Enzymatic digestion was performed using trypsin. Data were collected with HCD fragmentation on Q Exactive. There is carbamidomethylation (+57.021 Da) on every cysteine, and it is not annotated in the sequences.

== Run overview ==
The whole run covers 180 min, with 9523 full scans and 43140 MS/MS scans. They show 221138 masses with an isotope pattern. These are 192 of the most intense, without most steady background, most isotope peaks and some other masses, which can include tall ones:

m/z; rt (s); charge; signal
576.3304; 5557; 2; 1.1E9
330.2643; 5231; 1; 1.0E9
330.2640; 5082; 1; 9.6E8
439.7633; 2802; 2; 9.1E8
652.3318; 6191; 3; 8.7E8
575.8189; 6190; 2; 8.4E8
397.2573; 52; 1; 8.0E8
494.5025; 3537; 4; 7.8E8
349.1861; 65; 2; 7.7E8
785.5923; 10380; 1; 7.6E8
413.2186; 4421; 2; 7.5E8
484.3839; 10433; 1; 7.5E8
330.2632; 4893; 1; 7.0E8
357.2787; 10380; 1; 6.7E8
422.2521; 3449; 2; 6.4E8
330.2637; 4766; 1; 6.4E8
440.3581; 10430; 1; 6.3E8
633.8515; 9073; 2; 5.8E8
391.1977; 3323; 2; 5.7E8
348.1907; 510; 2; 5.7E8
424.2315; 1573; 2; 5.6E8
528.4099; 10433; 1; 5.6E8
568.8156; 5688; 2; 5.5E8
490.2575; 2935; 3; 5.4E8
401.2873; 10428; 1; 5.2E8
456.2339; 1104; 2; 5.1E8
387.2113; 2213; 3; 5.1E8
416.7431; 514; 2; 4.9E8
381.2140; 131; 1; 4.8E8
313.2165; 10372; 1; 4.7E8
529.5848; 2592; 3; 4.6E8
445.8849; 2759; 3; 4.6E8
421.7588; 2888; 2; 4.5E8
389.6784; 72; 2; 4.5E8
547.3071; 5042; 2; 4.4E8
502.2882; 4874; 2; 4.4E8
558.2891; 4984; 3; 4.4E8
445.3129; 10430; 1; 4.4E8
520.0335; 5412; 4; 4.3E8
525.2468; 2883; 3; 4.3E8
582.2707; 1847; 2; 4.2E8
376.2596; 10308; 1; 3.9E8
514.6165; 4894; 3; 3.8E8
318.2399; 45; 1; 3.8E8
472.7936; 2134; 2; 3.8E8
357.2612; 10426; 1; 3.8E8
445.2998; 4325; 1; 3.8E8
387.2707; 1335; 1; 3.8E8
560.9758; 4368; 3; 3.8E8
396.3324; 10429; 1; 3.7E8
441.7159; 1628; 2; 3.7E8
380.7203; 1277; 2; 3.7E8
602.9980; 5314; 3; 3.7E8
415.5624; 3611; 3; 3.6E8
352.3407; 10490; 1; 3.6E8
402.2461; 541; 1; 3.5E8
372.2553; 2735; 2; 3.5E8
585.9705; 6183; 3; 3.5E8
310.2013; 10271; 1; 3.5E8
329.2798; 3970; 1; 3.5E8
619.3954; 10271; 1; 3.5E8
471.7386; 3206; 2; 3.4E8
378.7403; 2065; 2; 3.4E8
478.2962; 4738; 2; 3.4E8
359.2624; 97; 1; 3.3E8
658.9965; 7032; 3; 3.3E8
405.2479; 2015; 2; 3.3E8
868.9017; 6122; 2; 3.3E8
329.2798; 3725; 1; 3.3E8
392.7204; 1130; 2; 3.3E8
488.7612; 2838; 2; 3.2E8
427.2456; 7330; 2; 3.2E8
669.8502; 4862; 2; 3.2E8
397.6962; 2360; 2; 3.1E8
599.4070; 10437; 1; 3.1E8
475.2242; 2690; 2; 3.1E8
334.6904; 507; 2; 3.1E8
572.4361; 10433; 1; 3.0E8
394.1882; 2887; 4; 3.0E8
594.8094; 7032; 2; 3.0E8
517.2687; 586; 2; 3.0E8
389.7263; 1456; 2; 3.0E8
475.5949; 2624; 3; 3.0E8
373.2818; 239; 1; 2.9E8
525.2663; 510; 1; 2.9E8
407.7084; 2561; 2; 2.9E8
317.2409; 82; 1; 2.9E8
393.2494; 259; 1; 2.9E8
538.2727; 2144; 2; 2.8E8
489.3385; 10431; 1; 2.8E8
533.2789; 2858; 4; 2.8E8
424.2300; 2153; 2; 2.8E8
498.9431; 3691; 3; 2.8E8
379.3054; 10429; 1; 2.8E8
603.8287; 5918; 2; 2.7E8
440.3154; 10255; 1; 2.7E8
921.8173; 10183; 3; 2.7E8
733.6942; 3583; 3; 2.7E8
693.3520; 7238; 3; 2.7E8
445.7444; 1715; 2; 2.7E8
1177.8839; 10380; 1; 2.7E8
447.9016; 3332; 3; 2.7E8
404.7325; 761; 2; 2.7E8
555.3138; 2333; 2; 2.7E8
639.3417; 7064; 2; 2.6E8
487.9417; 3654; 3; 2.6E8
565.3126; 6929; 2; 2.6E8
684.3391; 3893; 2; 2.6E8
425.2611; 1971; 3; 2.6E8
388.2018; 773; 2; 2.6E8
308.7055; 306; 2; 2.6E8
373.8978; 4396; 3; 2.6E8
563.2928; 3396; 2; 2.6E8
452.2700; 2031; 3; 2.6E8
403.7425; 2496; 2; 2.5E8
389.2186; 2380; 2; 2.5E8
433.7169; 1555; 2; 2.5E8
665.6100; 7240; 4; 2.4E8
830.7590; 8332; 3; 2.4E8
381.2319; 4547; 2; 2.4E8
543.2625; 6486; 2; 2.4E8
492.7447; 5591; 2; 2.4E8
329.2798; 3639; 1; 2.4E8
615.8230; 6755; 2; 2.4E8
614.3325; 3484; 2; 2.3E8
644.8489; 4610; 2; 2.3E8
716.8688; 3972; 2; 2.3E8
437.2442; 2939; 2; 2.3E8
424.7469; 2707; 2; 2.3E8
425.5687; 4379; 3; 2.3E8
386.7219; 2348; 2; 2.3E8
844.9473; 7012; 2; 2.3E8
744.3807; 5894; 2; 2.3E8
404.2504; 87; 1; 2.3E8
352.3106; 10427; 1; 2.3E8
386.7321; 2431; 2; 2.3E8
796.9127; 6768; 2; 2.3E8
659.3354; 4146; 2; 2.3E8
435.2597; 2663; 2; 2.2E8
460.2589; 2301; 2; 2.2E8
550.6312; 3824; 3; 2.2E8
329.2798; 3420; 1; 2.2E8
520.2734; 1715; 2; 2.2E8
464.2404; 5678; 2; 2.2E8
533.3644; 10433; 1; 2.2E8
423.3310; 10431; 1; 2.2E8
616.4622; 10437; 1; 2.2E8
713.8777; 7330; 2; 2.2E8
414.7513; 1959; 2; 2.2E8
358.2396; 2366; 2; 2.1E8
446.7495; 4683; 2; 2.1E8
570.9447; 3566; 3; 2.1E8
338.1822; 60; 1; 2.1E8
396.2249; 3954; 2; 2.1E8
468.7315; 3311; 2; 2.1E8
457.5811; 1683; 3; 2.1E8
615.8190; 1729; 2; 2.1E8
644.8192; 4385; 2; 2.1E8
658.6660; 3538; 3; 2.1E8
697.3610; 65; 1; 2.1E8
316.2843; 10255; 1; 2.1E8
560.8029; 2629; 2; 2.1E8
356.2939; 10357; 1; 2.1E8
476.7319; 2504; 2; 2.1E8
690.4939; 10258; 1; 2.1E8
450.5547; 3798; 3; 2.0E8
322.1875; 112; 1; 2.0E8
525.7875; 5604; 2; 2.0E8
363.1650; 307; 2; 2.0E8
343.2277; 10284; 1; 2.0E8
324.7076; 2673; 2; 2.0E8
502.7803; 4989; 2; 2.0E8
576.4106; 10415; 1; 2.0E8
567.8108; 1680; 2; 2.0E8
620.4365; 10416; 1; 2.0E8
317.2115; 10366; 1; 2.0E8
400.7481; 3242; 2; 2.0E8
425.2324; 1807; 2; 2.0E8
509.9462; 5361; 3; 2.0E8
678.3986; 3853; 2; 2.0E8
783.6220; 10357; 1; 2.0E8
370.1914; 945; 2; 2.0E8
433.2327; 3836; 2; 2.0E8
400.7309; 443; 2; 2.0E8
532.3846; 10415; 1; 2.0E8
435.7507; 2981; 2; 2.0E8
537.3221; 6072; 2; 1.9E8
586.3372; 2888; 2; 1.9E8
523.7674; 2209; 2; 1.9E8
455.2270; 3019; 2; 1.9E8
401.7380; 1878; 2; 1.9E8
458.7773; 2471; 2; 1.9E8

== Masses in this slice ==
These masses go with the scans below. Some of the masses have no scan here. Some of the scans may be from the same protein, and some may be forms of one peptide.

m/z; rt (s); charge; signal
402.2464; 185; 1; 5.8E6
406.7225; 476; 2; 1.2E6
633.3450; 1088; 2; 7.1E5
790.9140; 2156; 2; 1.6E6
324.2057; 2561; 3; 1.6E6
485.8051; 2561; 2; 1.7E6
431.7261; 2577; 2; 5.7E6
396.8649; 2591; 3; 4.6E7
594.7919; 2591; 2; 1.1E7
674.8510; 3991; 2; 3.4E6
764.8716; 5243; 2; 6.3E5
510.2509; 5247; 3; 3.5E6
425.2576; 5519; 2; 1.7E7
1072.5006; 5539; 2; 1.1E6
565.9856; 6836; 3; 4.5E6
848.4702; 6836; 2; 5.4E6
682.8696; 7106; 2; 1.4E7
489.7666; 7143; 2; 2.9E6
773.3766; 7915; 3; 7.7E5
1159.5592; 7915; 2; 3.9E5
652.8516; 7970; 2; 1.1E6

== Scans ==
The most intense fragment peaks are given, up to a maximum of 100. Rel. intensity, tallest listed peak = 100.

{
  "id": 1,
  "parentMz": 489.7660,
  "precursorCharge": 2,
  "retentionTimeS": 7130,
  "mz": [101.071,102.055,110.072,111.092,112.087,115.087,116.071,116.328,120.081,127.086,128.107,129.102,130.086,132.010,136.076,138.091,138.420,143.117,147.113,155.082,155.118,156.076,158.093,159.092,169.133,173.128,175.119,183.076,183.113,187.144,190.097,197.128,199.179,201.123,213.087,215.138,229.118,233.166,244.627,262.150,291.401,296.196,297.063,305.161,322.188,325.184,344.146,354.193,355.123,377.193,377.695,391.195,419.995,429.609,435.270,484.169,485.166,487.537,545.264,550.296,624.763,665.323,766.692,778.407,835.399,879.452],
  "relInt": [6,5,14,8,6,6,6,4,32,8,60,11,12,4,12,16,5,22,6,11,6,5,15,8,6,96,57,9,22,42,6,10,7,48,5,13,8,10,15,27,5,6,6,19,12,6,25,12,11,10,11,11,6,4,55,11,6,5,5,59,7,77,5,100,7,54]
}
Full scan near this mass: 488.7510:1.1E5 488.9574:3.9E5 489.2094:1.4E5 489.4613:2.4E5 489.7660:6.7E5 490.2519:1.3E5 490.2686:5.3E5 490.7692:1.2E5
Hits:
  VTLDDLFR, very high
Annotated peaks:
immonium R-NH3 112.087
immonium F 120.081
y1-NH3+ 158.093
a2+ 173.128
y1+ 175.119
b2-H2O+ 183.113
internal-TL-CO 187.144
internal-TL-H2O 197.128
b2+ 201.123
internal-TL 215.138
internal-LD 229.118
b3-H2O+ 296.196
y2-NH3+ 305.161
y2+ 322.188
internal-LDD 344.146
y3+ 435.270
y4+ 550.296
y5+ 665.323
y6+ 778.407
y7+ 879.452

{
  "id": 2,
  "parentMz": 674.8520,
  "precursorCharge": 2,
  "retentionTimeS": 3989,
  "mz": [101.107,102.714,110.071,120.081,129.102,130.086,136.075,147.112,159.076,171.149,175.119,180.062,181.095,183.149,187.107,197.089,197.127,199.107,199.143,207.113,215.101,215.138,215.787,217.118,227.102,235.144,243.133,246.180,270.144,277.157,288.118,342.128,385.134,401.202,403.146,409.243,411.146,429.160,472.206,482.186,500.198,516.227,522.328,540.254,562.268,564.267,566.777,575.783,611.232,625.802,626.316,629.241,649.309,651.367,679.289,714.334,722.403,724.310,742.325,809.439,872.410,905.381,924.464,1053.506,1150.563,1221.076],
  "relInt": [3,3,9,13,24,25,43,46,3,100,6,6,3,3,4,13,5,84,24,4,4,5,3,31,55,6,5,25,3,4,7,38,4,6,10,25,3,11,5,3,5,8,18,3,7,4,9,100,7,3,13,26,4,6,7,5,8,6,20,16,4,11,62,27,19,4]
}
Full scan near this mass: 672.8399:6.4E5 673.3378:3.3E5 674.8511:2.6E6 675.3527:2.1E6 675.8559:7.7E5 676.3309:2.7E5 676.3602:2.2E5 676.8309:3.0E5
Hits:
  VVPEDSAEIYVK, very high
Annotated peaks:
immonium K 101.107
y1-H2O+ 129.102
y1-NH3+ 130.086
immonium Y 136.075
y1+ 147.112
internal-SA 159.076
a2+ 171.149
internal-VP 197.127
internal-PE-CO 199.107
b2+ 199.143
internal-EI-CO 215.138
internal-PE 227.102
internal-EI 243.133
y2+ 246.180
internal-SAE 288.118
internal-PED 342.128
internal-SAEI 401.202
internal-EDSA 403.146
y3+ 409.243
internal-PEDS 429.160
internal-PEDSA 500.198
y4+ 522.328
y10-H2O++ 566.777
y10++ 575.783
internal-PEDSAE 629.241
y5+ 651.367
y6+ 722.403
y7+ 809.439
y8+ 924.464
y9+ 1053.506
y10+ 1150.563

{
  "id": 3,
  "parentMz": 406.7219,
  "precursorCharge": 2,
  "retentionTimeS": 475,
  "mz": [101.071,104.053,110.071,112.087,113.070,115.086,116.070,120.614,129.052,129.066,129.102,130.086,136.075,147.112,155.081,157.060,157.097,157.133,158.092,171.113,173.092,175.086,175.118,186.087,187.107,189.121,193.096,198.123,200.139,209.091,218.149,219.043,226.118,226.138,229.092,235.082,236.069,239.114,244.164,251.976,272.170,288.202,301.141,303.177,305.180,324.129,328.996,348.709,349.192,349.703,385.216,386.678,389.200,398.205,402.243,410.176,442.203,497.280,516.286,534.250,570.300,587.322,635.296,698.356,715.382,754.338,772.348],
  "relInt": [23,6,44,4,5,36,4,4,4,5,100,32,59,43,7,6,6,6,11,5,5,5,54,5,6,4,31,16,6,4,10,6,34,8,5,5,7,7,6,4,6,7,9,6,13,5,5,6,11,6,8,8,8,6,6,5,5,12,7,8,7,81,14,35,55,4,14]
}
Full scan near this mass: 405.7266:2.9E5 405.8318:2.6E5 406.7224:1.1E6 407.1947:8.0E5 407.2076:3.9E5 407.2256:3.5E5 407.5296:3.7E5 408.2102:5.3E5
Hits:
  PQANNIR, very high
Annotated peaks:
immonium Q 101.071
immonium R-NH3 112.087
y1-NH3+ 158.092
y1+ 175.118
a2+ 198.123
b2-NH3+ 209.091
b2+ 226.118
y2+ 288.202
y3-NH3+ 385.216
p-NH3++ 398.205
y3+ 402.243
y4+ 516.286
y5-NH3+ 570.300
y5+ 587.322
y6-NH3+ 698.356
y6+ 715.382

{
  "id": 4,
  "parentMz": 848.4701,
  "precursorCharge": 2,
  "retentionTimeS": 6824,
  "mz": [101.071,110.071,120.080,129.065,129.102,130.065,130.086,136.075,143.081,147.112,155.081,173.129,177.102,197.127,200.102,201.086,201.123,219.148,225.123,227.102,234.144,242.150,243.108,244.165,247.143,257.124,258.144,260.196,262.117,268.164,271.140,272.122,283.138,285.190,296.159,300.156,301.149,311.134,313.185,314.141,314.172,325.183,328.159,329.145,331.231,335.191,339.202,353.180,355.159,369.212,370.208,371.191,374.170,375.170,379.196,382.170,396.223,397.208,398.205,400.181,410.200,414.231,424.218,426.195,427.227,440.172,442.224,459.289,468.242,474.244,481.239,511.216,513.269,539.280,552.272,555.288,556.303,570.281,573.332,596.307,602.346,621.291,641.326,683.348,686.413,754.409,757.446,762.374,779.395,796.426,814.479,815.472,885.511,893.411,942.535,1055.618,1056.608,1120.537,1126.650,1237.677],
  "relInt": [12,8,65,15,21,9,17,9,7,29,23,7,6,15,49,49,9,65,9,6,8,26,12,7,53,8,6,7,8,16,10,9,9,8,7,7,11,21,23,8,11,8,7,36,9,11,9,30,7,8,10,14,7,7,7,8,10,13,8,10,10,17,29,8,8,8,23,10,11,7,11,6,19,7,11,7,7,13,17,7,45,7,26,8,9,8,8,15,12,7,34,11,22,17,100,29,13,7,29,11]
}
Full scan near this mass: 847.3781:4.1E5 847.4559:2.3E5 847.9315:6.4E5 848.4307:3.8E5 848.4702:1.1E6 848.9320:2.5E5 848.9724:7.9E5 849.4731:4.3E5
Hits:
  GAAELQAIGAGALNQAIK, very high
Annotated peaks:
a2+ 101.071
b2+ 129.065
y1-H2O+ 129.102
y1-NH3+ 130.086
y1+ 147.112
b3+ 200.102
internal-AIG 242.150
internal-GAGA 257.124
y2+ 260.196
internal-AAE 272.122
internal-AEL-H2O 296.159
a4+ 301.149
b4-H2O+ 311.134
internal-LQA 313.185
internal-AEL 314.172
b4+ 329.145
y3+ 331.231
internal-ELQ-H2O 353.180
internal-QAIG 370.208
internal-ELQ 371.191
a5+ 414.231
b5-H2O+ 424.218
internal-ALNQ 427.227
b5+ 442.224
y4+ 459.289
b6-H2O+ 552.272
y5-NH3+ 556.303
b6+ 570.281
y5+ 573.332
b7+ 641.326
y6+ 686.413
b8+ 754.409
y7+ 757.446
y8+ 814.479
y9+ 885.511
y10+ 942.535
y11+ 1055.618
y12+ 1126.650

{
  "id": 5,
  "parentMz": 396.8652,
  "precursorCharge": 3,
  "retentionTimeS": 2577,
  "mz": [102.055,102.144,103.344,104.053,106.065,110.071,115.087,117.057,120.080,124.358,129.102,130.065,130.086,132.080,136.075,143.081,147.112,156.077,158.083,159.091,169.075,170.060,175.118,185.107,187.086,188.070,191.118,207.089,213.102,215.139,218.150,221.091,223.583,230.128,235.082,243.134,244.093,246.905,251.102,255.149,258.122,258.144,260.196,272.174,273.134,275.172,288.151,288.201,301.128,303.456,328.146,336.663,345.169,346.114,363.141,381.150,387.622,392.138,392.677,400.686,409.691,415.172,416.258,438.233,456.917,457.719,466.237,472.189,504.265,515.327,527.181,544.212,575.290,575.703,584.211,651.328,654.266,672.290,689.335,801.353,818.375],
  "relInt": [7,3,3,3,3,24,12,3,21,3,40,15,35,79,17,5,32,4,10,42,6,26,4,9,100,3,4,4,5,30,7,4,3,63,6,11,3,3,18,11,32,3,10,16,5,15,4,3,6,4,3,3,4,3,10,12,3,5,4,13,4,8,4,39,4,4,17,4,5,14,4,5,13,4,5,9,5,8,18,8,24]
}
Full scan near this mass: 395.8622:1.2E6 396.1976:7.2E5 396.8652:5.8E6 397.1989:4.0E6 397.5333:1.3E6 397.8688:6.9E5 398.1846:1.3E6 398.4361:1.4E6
Hits:
  AWIENHYGAK, very high
Annotated peaks:
immonium E 102.055
immonium H 110.071
y1-H2O+ 129.102
y1-NH3+ 130.086
immonium Y 136.075
y1+ 147.112
immonium W 159.091
internal-IE-CO 215.139
y2+ 218.150
internal-YG 221.091
a2+ 230.128
internal-IE 243.134
internal-EN 244.093
b2+ 258.122
y3-NH3+ 258.144
internal-HY-CO 273.134
y3+ 275.172
y5++ 288.151
internal-HY 301.128
y6-NH3++ 336.663
y6++ 345.169
internal-ENH-H2O 363.141
internal-ENH 381.150
y7-H2O++ 400.686
y7++ 409.691
internal-NHY 415.172
y4+ 438.233
y8++ 466.237
internal-NHYG 472.189
internal-ENHY 544.212
y5+ 575.290
y6+ 689.335
y7-NH3+ 801.353
y7+ 818.375

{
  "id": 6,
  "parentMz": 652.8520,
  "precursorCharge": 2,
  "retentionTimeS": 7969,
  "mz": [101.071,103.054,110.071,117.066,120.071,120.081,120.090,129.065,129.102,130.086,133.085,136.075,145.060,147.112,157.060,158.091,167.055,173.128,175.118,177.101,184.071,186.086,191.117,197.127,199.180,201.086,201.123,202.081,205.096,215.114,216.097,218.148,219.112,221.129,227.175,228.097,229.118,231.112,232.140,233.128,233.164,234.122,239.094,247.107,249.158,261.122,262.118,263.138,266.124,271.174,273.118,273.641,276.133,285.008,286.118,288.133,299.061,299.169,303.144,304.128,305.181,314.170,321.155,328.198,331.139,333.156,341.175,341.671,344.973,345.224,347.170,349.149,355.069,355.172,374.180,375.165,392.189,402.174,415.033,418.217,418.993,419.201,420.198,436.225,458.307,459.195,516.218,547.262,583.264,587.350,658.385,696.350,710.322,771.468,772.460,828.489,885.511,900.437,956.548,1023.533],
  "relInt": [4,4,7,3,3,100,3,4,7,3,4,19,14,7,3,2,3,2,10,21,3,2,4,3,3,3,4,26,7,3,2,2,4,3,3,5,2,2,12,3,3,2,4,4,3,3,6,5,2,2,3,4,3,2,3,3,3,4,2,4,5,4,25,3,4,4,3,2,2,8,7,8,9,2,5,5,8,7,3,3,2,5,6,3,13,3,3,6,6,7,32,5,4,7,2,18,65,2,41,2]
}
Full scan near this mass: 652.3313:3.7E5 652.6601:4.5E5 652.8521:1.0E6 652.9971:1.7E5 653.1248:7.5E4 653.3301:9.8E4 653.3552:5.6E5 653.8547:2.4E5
Hits:
  SGGFAGGIAELLGR, very high
Annotated peaks:
internal-AG-CO 101.071
a2+ 117.066
immonium F 120.081
internal-AG 129.065
b2+ 145.060
y1-NH3+ 158.091
y1+ 175.118
internal-GF-CO 177.101
b3-H2O+ 184.071
internal-AGG 186.086
internal-FA-CO 191.117
internal-LL-CO 199.180
internal-AE 201.086
b3+ 202.081
internal-GF 205.096
y2-NH3+ 215.114
internal-FA 219.112
internal-LL 227.175
y2+ 232.140
internal-GGF 262.118
internal-GFA 276.133
internal-AGGI 299.169
internal-IAE 314.170
a4+ 321.155
y3-NH3+ 328.198
b4-H2O+ 331.139
internal-GGFA 333.156
y3+ 345.224
b4+ 349.149
b5-H2O+ 402.174
y4+ 458.307
b6-H2O+ 459.195
b7-H2O+ 516.218
y5+ 587.350
y6+ 658.385
y7+ 771.468
y8+ 828.489
y9+ 885.511
y10+ 956.548

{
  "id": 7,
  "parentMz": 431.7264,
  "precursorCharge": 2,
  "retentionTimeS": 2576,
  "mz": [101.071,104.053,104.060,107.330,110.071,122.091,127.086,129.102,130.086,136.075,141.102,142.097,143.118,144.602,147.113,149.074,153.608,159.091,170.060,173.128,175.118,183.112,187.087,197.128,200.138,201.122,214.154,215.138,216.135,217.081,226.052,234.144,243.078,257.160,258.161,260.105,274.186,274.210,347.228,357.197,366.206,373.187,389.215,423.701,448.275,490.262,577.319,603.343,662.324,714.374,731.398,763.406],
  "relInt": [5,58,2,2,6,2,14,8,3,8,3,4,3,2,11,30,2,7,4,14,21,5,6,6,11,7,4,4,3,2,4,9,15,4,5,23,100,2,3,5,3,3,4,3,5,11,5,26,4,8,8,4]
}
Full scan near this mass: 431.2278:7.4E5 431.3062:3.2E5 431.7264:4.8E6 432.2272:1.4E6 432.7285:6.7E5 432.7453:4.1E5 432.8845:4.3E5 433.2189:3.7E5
Hits:
  MQITDVR, very high
Annotated peaks:
immonium Q 101.071
immonium M 104.053
y1+ 175.118
internal-IT-H2O 197.128
internal-IT 215.138
internal-TD 217.081
b2-NH3+ 243.078
y2-NH3+ 257.160
b2+ 260.105
y2+ 274.186
y6-H2O++ 357.197
y6++ 366.206
b3+ 373.187
y3+ 389.215
y4+ 490.262
y5+ 603.343
y6-NH3+ 714.374
y6+ 731.398

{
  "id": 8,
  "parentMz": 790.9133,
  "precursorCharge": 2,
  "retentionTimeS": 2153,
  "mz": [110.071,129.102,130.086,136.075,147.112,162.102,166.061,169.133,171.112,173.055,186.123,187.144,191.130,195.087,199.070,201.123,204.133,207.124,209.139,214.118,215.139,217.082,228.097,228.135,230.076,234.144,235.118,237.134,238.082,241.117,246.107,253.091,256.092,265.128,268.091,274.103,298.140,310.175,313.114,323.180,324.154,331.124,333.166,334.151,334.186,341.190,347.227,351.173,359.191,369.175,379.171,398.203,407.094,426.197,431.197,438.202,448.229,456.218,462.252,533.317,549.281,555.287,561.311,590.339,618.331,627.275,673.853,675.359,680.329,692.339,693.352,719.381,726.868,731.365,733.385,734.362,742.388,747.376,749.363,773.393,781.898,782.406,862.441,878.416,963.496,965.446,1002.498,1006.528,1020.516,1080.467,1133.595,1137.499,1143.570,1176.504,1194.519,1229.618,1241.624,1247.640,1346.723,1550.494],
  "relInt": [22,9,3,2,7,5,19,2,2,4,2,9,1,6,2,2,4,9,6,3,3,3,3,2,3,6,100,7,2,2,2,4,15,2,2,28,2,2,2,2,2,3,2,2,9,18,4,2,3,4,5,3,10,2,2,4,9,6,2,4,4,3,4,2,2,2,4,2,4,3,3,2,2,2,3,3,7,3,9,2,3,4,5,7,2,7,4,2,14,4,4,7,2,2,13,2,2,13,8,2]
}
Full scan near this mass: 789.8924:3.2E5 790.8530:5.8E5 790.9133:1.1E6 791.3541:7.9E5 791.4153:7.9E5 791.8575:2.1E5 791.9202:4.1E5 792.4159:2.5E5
Hits:
  PHVNIGTIGHVDHGK, very high
Annotated peaks:
immonium H 110.071
y1-H2O+ 129.102
y1-NH3+ 130.086
y1+ 147.112
internal-IG 171.112
y2-H2O+ 186.123
internal-TI-CO 187.144
internal-GH 195.087
y2+ 204.133
a2+ 207.124
internal-HV-CO 209.139
internal-VN 214.118
internal-TI 215.139
internal-NI 228.135
b2+ 235.118
internal-HV 237.134
internal-DH 253.091
y3-H2O+ 323.180
b3+ 334.186
y3+ 341.190
internal-HVN 351.173
b4-NH3+ 431.197
y4-H2O+ 438.202
b4+ 448.229
y4+ 456.218
a5+ 533.317
y5+ 555.287
b5+ 561.311
a6+ 590.339
b6+ 618.331
y13++ 673.853
y6+ 692.339
b7+ 719.381
y14-H2O++ 733.385
y14++ 742.388
y7+ 749.363
p-H2O++ 781.898
p-NH3++ 782.406
y8+ 862.441
y9+ 963.496
y10-H2O+ 1002.498
y10+ 1020.516
y11+ 1133.595
y12-H2O+ 1229.618
y12+ 1247.640
y13+ 1346.723

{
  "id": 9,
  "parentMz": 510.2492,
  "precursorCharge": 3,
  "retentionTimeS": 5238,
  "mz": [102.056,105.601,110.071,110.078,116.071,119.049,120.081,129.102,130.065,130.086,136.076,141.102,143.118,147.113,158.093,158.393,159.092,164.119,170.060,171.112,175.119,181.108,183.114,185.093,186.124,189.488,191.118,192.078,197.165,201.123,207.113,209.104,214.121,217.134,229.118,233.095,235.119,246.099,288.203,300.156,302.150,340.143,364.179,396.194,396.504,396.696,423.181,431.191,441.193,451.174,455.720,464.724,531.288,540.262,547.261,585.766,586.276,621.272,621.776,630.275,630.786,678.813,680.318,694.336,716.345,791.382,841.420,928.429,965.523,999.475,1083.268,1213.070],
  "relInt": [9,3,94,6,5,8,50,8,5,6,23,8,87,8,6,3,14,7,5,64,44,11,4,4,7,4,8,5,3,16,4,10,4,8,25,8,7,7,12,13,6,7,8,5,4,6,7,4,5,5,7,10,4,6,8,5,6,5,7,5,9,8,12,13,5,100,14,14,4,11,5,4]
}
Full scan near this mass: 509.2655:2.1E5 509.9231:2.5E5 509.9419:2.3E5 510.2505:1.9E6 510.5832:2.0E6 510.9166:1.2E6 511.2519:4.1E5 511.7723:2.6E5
Hits:
  VAVEMAHPFGWER, very high
Annotated peaks:
immonium E 102.056
immonium H 110.071
immonium F 120.081
a2+ 143.118
y1-NH3+ 158.093
immonium W 159.092
b2+ 171.112
y1+ 175.119
internal-AH-CO 181.108
internal-VE-CO 201.123
internal-AH 209.104
internal-VE 229.118
internal-HP 235.119
internal-AVE 300.156
internal-PFG 302.150
internal-MAH 340.143
y6++ 396.194
internal-AVEM 431.191
y7-H2O++ 455.720
y7++ 464.724
y4+ 547.261
y10-H2O++ 621.272
y10-NH3++ 621.776
y5+ 694.336
y6+ 791.382
y8+ 999.475

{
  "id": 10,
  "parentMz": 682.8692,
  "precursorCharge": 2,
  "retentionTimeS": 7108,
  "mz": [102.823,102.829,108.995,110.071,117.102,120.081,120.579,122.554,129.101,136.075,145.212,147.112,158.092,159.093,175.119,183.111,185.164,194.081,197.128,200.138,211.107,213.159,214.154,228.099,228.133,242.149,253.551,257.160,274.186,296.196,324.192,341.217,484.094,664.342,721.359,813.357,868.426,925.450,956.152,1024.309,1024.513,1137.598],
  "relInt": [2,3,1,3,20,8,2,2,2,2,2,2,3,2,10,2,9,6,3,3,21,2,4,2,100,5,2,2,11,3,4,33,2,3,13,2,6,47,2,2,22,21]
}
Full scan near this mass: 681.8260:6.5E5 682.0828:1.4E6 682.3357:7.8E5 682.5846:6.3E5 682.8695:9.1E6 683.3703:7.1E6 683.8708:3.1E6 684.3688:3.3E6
Hits:
  VQLVGFGNFEVR, very high
Annotated peaks:
immonium F 120.081
y1-NH3+ 158.092
y1+ 175.119
internal-LV-CO 185.164
a2+ 200.138
b2-NH3+ 211.107
internal-LV 213.159
internal-QL-CO 214.154
b2+ 228.133
internal-QL 242.149
y2-NH3+ 257.160
y2+ 274.186
b3-NH3+ 324.192
b3+ 341.217
y5+ 664.342
y6+ 721.359
y7+ 868.426
y8+ 925.450
y9+ 1024.513
y10+ 1137.598

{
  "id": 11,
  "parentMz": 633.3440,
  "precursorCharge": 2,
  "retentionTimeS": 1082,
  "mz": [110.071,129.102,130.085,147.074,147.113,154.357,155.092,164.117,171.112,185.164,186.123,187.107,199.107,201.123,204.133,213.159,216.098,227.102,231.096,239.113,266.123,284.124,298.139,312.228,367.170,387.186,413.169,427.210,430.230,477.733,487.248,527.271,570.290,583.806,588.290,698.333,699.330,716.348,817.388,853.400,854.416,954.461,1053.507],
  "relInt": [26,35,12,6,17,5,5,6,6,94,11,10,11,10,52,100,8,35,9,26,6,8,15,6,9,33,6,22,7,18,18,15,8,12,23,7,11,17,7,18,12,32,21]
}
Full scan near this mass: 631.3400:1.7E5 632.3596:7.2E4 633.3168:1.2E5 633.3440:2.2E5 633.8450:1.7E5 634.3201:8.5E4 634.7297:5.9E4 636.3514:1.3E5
Hits:
  VLVTHQTGPEGK, very high
Annotated peaks:
immonium H 110.071
y1-H2O+ 129.102
y1-NH3+ 130.085
y1+ 147.113
a2+ 185.164
y2-H2O+ 186.123
y2-NH3+ 187.107
internal-PE-CO 199.107
internal-VT 201.123
y2+ 204.133
b2+ 213.159
internal-PE 227.102
internal-TH 239.113
internal-HQ 266.123
internal-GPE 284.124
b3+ 312.228
internal-THQ 367.170
y8++ 427.210
y4+ 430.230
y9++ 477.733
y5+ 487.248
y10++ 527.271
y6-H2O+ 570.290
y11++ 583.806
y6+ 588.290
y7-H2O+ 698.333
y7-NH3+ 699.330
y7+ 716.348
y8+ 853.400
y9+ 954.461

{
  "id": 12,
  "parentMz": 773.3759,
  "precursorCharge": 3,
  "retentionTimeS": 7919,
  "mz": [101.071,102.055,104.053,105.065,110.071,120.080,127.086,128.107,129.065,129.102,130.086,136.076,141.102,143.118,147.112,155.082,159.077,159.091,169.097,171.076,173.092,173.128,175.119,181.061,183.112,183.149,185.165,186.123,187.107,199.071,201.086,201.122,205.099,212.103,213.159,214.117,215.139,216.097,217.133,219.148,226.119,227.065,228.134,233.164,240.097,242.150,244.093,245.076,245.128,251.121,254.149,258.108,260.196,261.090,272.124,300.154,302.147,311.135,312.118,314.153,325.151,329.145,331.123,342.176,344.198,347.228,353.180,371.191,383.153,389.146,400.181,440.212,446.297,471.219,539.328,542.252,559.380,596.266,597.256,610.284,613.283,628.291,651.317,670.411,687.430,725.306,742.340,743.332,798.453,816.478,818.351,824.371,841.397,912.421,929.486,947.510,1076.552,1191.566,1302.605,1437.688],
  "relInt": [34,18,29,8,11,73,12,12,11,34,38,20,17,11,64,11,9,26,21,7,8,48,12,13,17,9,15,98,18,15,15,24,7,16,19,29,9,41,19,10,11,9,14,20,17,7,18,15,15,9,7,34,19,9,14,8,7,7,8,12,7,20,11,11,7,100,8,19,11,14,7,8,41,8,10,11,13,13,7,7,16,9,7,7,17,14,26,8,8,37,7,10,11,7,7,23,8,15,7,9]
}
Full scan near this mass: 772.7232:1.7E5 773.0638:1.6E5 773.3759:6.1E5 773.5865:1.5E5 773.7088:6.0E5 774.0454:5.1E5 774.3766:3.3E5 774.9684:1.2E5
Hits:
  NVQEAAEVASQDEMEQIVSLK, very high
Annotated peaks:
immonium Q 101.071
immonium E 102.055
immonium M 104.053
y1-H2O+ 129.102
y1-NH3+ 130.086
y1+ 147.112
a2+ 186.123
b2+ 214.117
y4-NH3++ 215.139
y2+ 260.196
internal-EAA 272.124
internal-AEV 300.154
internal-QEA-H2O 311.135
b3-NH3+ 325.151
internal-QEA 329.145
internal-SQD 331.123
b3+ 342.176
y3+ 347.228
internal-EQI-H2O 353.180
internal-EQI 371.191
internal-MEQ 389.146
internal-QEAA 400.181
y4+ 446.297
b4+ 471.219
b5+ 542.252
y5+ 559.380
b6-NH3+ 596.266
b6+ 613.283
y11-H2O++ 651.317
y6-NH3+ 670.411
y6+ 687.430
b7-NH3+ 725.306
b7+ 742.340
y7+ 816.478
b8-NH3+ 824.371
b8+ 841.397
y8+ 947.510
y9+ 1076.552
y11-NH3+ 1302.605

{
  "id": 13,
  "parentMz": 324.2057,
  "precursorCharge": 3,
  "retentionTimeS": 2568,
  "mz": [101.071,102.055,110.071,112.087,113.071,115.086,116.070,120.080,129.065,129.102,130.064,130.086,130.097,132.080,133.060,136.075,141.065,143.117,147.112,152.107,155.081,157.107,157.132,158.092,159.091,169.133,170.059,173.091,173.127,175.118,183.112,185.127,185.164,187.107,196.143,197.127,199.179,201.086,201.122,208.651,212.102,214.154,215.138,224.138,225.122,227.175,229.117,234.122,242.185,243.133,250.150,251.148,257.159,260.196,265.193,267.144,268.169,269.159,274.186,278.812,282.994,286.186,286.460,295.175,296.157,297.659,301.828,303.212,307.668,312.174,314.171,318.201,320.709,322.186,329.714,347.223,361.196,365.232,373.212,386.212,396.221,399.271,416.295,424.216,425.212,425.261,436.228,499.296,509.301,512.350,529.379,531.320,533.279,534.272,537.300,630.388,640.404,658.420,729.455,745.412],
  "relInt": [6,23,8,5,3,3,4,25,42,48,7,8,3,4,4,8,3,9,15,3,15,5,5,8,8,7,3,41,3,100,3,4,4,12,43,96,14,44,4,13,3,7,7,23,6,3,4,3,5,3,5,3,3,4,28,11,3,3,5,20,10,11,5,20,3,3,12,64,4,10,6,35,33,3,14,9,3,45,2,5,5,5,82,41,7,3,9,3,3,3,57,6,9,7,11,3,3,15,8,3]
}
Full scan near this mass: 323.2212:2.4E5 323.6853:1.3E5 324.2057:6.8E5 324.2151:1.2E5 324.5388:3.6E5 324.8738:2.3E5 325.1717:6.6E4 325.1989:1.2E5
Hits:
  QIAEILKR, very high
Annotated peaks:
a1+ 101.071
immonium E 102.055
immonium R-NH3 112.087
y1-H2O+ 157.107
internal-IA-CO 157.132
y1-NH3+ 158.092
internal-AE-CO 173.091
y1+ 175.118
internal-IA 185.127
internal-IL-CO 199.179
internal-AE 201.086
y3++ 208.651
a2+ 214.154
internal-EI-CO 215.138
b2-H2O+ 224.138
b2-NH3+ 225.122
internal-IL 227.175
internal-LK 242.185
internal-EI 243.133
y4++ 265.193
y2-NH3+ 286.186
b3-H2O+ 295.175
b3-NH3+ 296.157
y2+ 303.212
internal-IAE 314.171
p-H2O+++ 318.201
y5-H2O++ 320.709
y5++ 329.714
y6++ 365.232
y3-NH3+ 399.271
y3+ 416.295
b4-H2O+ 424.216
y4-NH3+ 512.350
y4+ 529.379
b5-H2O+ 537.300
y5-H2O+ 640.404
y5+ 658.420
y6+ 729.455

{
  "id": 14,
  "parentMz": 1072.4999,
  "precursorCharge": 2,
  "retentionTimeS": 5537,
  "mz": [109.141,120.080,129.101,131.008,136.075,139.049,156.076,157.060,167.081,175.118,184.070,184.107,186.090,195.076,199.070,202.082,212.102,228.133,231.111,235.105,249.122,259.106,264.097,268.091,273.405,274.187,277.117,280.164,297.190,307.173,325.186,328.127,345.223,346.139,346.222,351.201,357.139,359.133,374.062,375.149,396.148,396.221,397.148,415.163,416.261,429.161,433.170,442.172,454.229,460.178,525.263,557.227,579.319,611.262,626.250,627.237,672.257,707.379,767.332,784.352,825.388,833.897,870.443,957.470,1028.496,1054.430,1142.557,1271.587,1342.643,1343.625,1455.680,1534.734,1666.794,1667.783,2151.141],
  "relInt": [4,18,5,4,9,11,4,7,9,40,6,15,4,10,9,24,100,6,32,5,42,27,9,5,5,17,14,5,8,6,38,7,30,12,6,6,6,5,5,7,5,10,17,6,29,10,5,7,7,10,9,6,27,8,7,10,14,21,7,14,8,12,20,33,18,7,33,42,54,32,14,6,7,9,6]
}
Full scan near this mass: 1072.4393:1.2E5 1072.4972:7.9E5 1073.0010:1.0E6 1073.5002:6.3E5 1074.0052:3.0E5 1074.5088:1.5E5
Hits:
  EFSNPNLAENASYQYAAVR, very high
Annotated peaks:
immonium F 120.080
immonium Y 136.075
y1+ 175.118
internal-SN-H2O 184.070
internal-NP-CO 184.107
internal-SN 202.082
internal-NP 212.102
internal-NL 228.133
internal-FS 235.105
a2+ 249.122
b2-H2O+ 259.106
y2+ 274.187
b2+ 277.117
internal-PNL 325.186
y3+ 345.223
b3-H2O+ 346.139
internal-PNLA 396.221
y4+ 416.261
b4-H2O+ 460.178
internal-PNLAE 525.263
b5-H2O+ 557.227
y5+ 579.319
b6-NH3+ 672.257
y6+ 707.379
b7-H2O+ 784.352
y15-NH3++ 825.388
y15++ 833.897
y7+ 870.443
y8+ 957.470
y9+ 1028.496
y10+ 1142.557
y11+ 1271.587
y12+ 1342.643
y15+ 1666.794
y15+ isotope 1667.783

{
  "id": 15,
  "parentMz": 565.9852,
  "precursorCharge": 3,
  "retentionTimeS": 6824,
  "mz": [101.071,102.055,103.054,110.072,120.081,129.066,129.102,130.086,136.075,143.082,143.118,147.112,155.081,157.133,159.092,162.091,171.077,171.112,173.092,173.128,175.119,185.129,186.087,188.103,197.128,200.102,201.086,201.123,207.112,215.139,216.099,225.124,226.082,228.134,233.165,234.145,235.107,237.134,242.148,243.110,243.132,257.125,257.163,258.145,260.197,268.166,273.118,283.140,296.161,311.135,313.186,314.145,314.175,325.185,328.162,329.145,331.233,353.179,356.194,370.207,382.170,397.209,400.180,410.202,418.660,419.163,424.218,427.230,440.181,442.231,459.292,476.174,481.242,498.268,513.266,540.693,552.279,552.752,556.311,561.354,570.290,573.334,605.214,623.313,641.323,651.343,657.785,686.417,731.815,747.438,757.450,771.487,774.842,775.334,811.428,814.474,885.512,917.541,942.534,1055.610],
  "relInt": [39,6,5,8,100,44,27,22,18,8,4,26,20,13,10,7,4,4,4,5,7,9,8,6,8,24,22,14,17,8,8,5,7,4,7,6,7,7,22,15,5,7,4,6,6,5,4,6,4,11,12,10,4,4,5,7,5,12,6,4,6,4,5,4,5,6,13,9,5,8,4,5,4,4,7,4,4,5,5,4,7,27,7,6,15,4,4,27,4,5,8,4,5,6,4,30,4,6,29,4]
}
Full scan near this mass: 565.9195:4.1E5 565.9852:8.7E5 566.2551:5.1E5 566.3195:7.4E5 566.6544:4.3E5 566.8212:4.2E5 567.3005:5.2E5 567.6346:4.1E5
Same neutral mass as scan 4, at another charge and at about the same time. Recurring here: that scan's y4+, y5+, y6+, y7+, y8+, y9+, y10+ and y11+.
Hits:
  GAAELQAIGAGALNQAIK, very high
Annotated peaks:
a2+ 101.071
immonium E 102.055
b2+ 129.066
y1-H2O+ 129.102
y1-NH3+ 130.086
y1+ 147.112
internal-GAG 186.087
b3+ 200.102
internal-AIG 242.148
internal-GAGA 257.125
y2+ 260.197
b4-H2O+ 311.135
internal-LQA 313.186
internal-NQA 314.145
b4+ 329.145
y3+ 331.233
internal-LNQ 356.194
internal-QAIG 370.207
b5-H2O+ 424.218
internal-ALNQ 427.230
b5+ 442.231
y4+ 459.292
b6-H2O+ 552.279
y5-NH3+ 556.311
b6+ 570.290
y5+ 573.334
b7-H2O+ 623.313
b7+ 641.323
y6+ 686.417
y7+ 757.450
b9+ 811.428
y8+ 814.474
y9+ 885.512
y10+ 942.534
y11+ 1055.610

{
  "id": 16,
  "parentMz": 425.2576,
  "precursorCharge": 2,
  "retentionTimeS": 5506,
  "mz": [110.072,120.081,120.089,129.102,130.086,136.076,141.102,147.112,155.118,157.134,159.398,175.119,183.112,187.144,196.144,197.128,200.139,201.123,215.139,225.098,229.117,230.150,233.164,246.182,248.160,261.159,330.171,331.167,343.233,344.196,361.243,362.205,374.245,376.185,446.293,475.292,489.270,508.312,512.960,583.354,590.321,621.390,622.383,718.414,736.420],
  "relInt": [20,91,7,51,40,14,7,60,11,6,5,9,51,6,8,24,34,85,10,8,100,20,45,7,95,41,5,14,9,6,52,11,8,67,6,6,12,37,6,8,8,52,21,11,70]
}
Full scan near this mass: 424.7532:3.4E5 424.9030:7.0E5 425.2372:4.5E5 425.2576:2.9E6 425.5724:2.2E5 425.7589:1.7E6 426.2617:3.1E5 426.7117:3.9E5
Hits:
  IDLFLTK, high
Annotated peaks:
immonium F 120.081
y1-H2O+ 129.102
y1-NH3+ 130.086
y1+ 147.112
internal-LT-CO 187.144
internal-LT-H2O 197.128
a2+ 201.123
internal-LT 215.139
b2+ 229.117
y2-H2O+ 230.150
internal-LF-CO 233.164
y2+ 248.160
internal-LF 261.159
y3-H2O+ 343.233
internal-FLT-H2O 344.196
y3+ 361.243
internal-FLT 362.205
internal-LFL 374.245
internal-DLF 376.185
internal-LFLT 475.292
b4+ 489.270
y4+ 508.312
y5+ 621.390
y6-H2O+ 718.414
y6+ 736.420

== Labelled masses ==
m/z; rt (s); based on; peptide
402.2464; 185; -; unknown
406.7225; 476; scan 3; PQANNIR
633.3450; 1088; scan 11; VLVTHQTGPEGK
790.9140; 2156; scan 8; PHVNIGTIGHVDHGK
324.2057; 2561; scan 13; QIAEILKR
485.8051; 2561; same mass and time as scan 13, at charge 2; QIAEILKR
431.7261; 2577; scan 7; MQITDVR
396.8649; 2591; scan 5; AWIENHYGAK
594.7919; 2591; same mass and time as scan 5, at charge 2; AWIENHYGAK
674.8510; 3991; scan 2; VVPEDSAEIYVK
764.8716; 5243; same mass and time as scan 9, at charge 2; VAVEMAHPFGWER
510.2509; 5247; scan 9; VAVEMAHPFGWER
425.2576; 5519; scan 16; IDLFLTK
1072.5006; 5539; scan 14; EFSNPNLAENASYQYAAVR
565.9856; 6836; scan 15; GAAELQAIGAGALNQAIK
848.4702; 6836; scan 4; GAAELQAIGAGALNQAIK
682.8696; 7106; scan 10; VQLVGFGNFEVR
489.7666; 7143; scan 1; VTLDDLFR
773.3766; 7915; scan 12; NVQEAAEVASQDEMEQIVSLK
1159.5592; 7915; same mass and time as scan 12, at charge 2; NVQEAAEVASQDEMEQIVSLK
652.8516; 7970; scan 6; SGGFAGGIAELLGR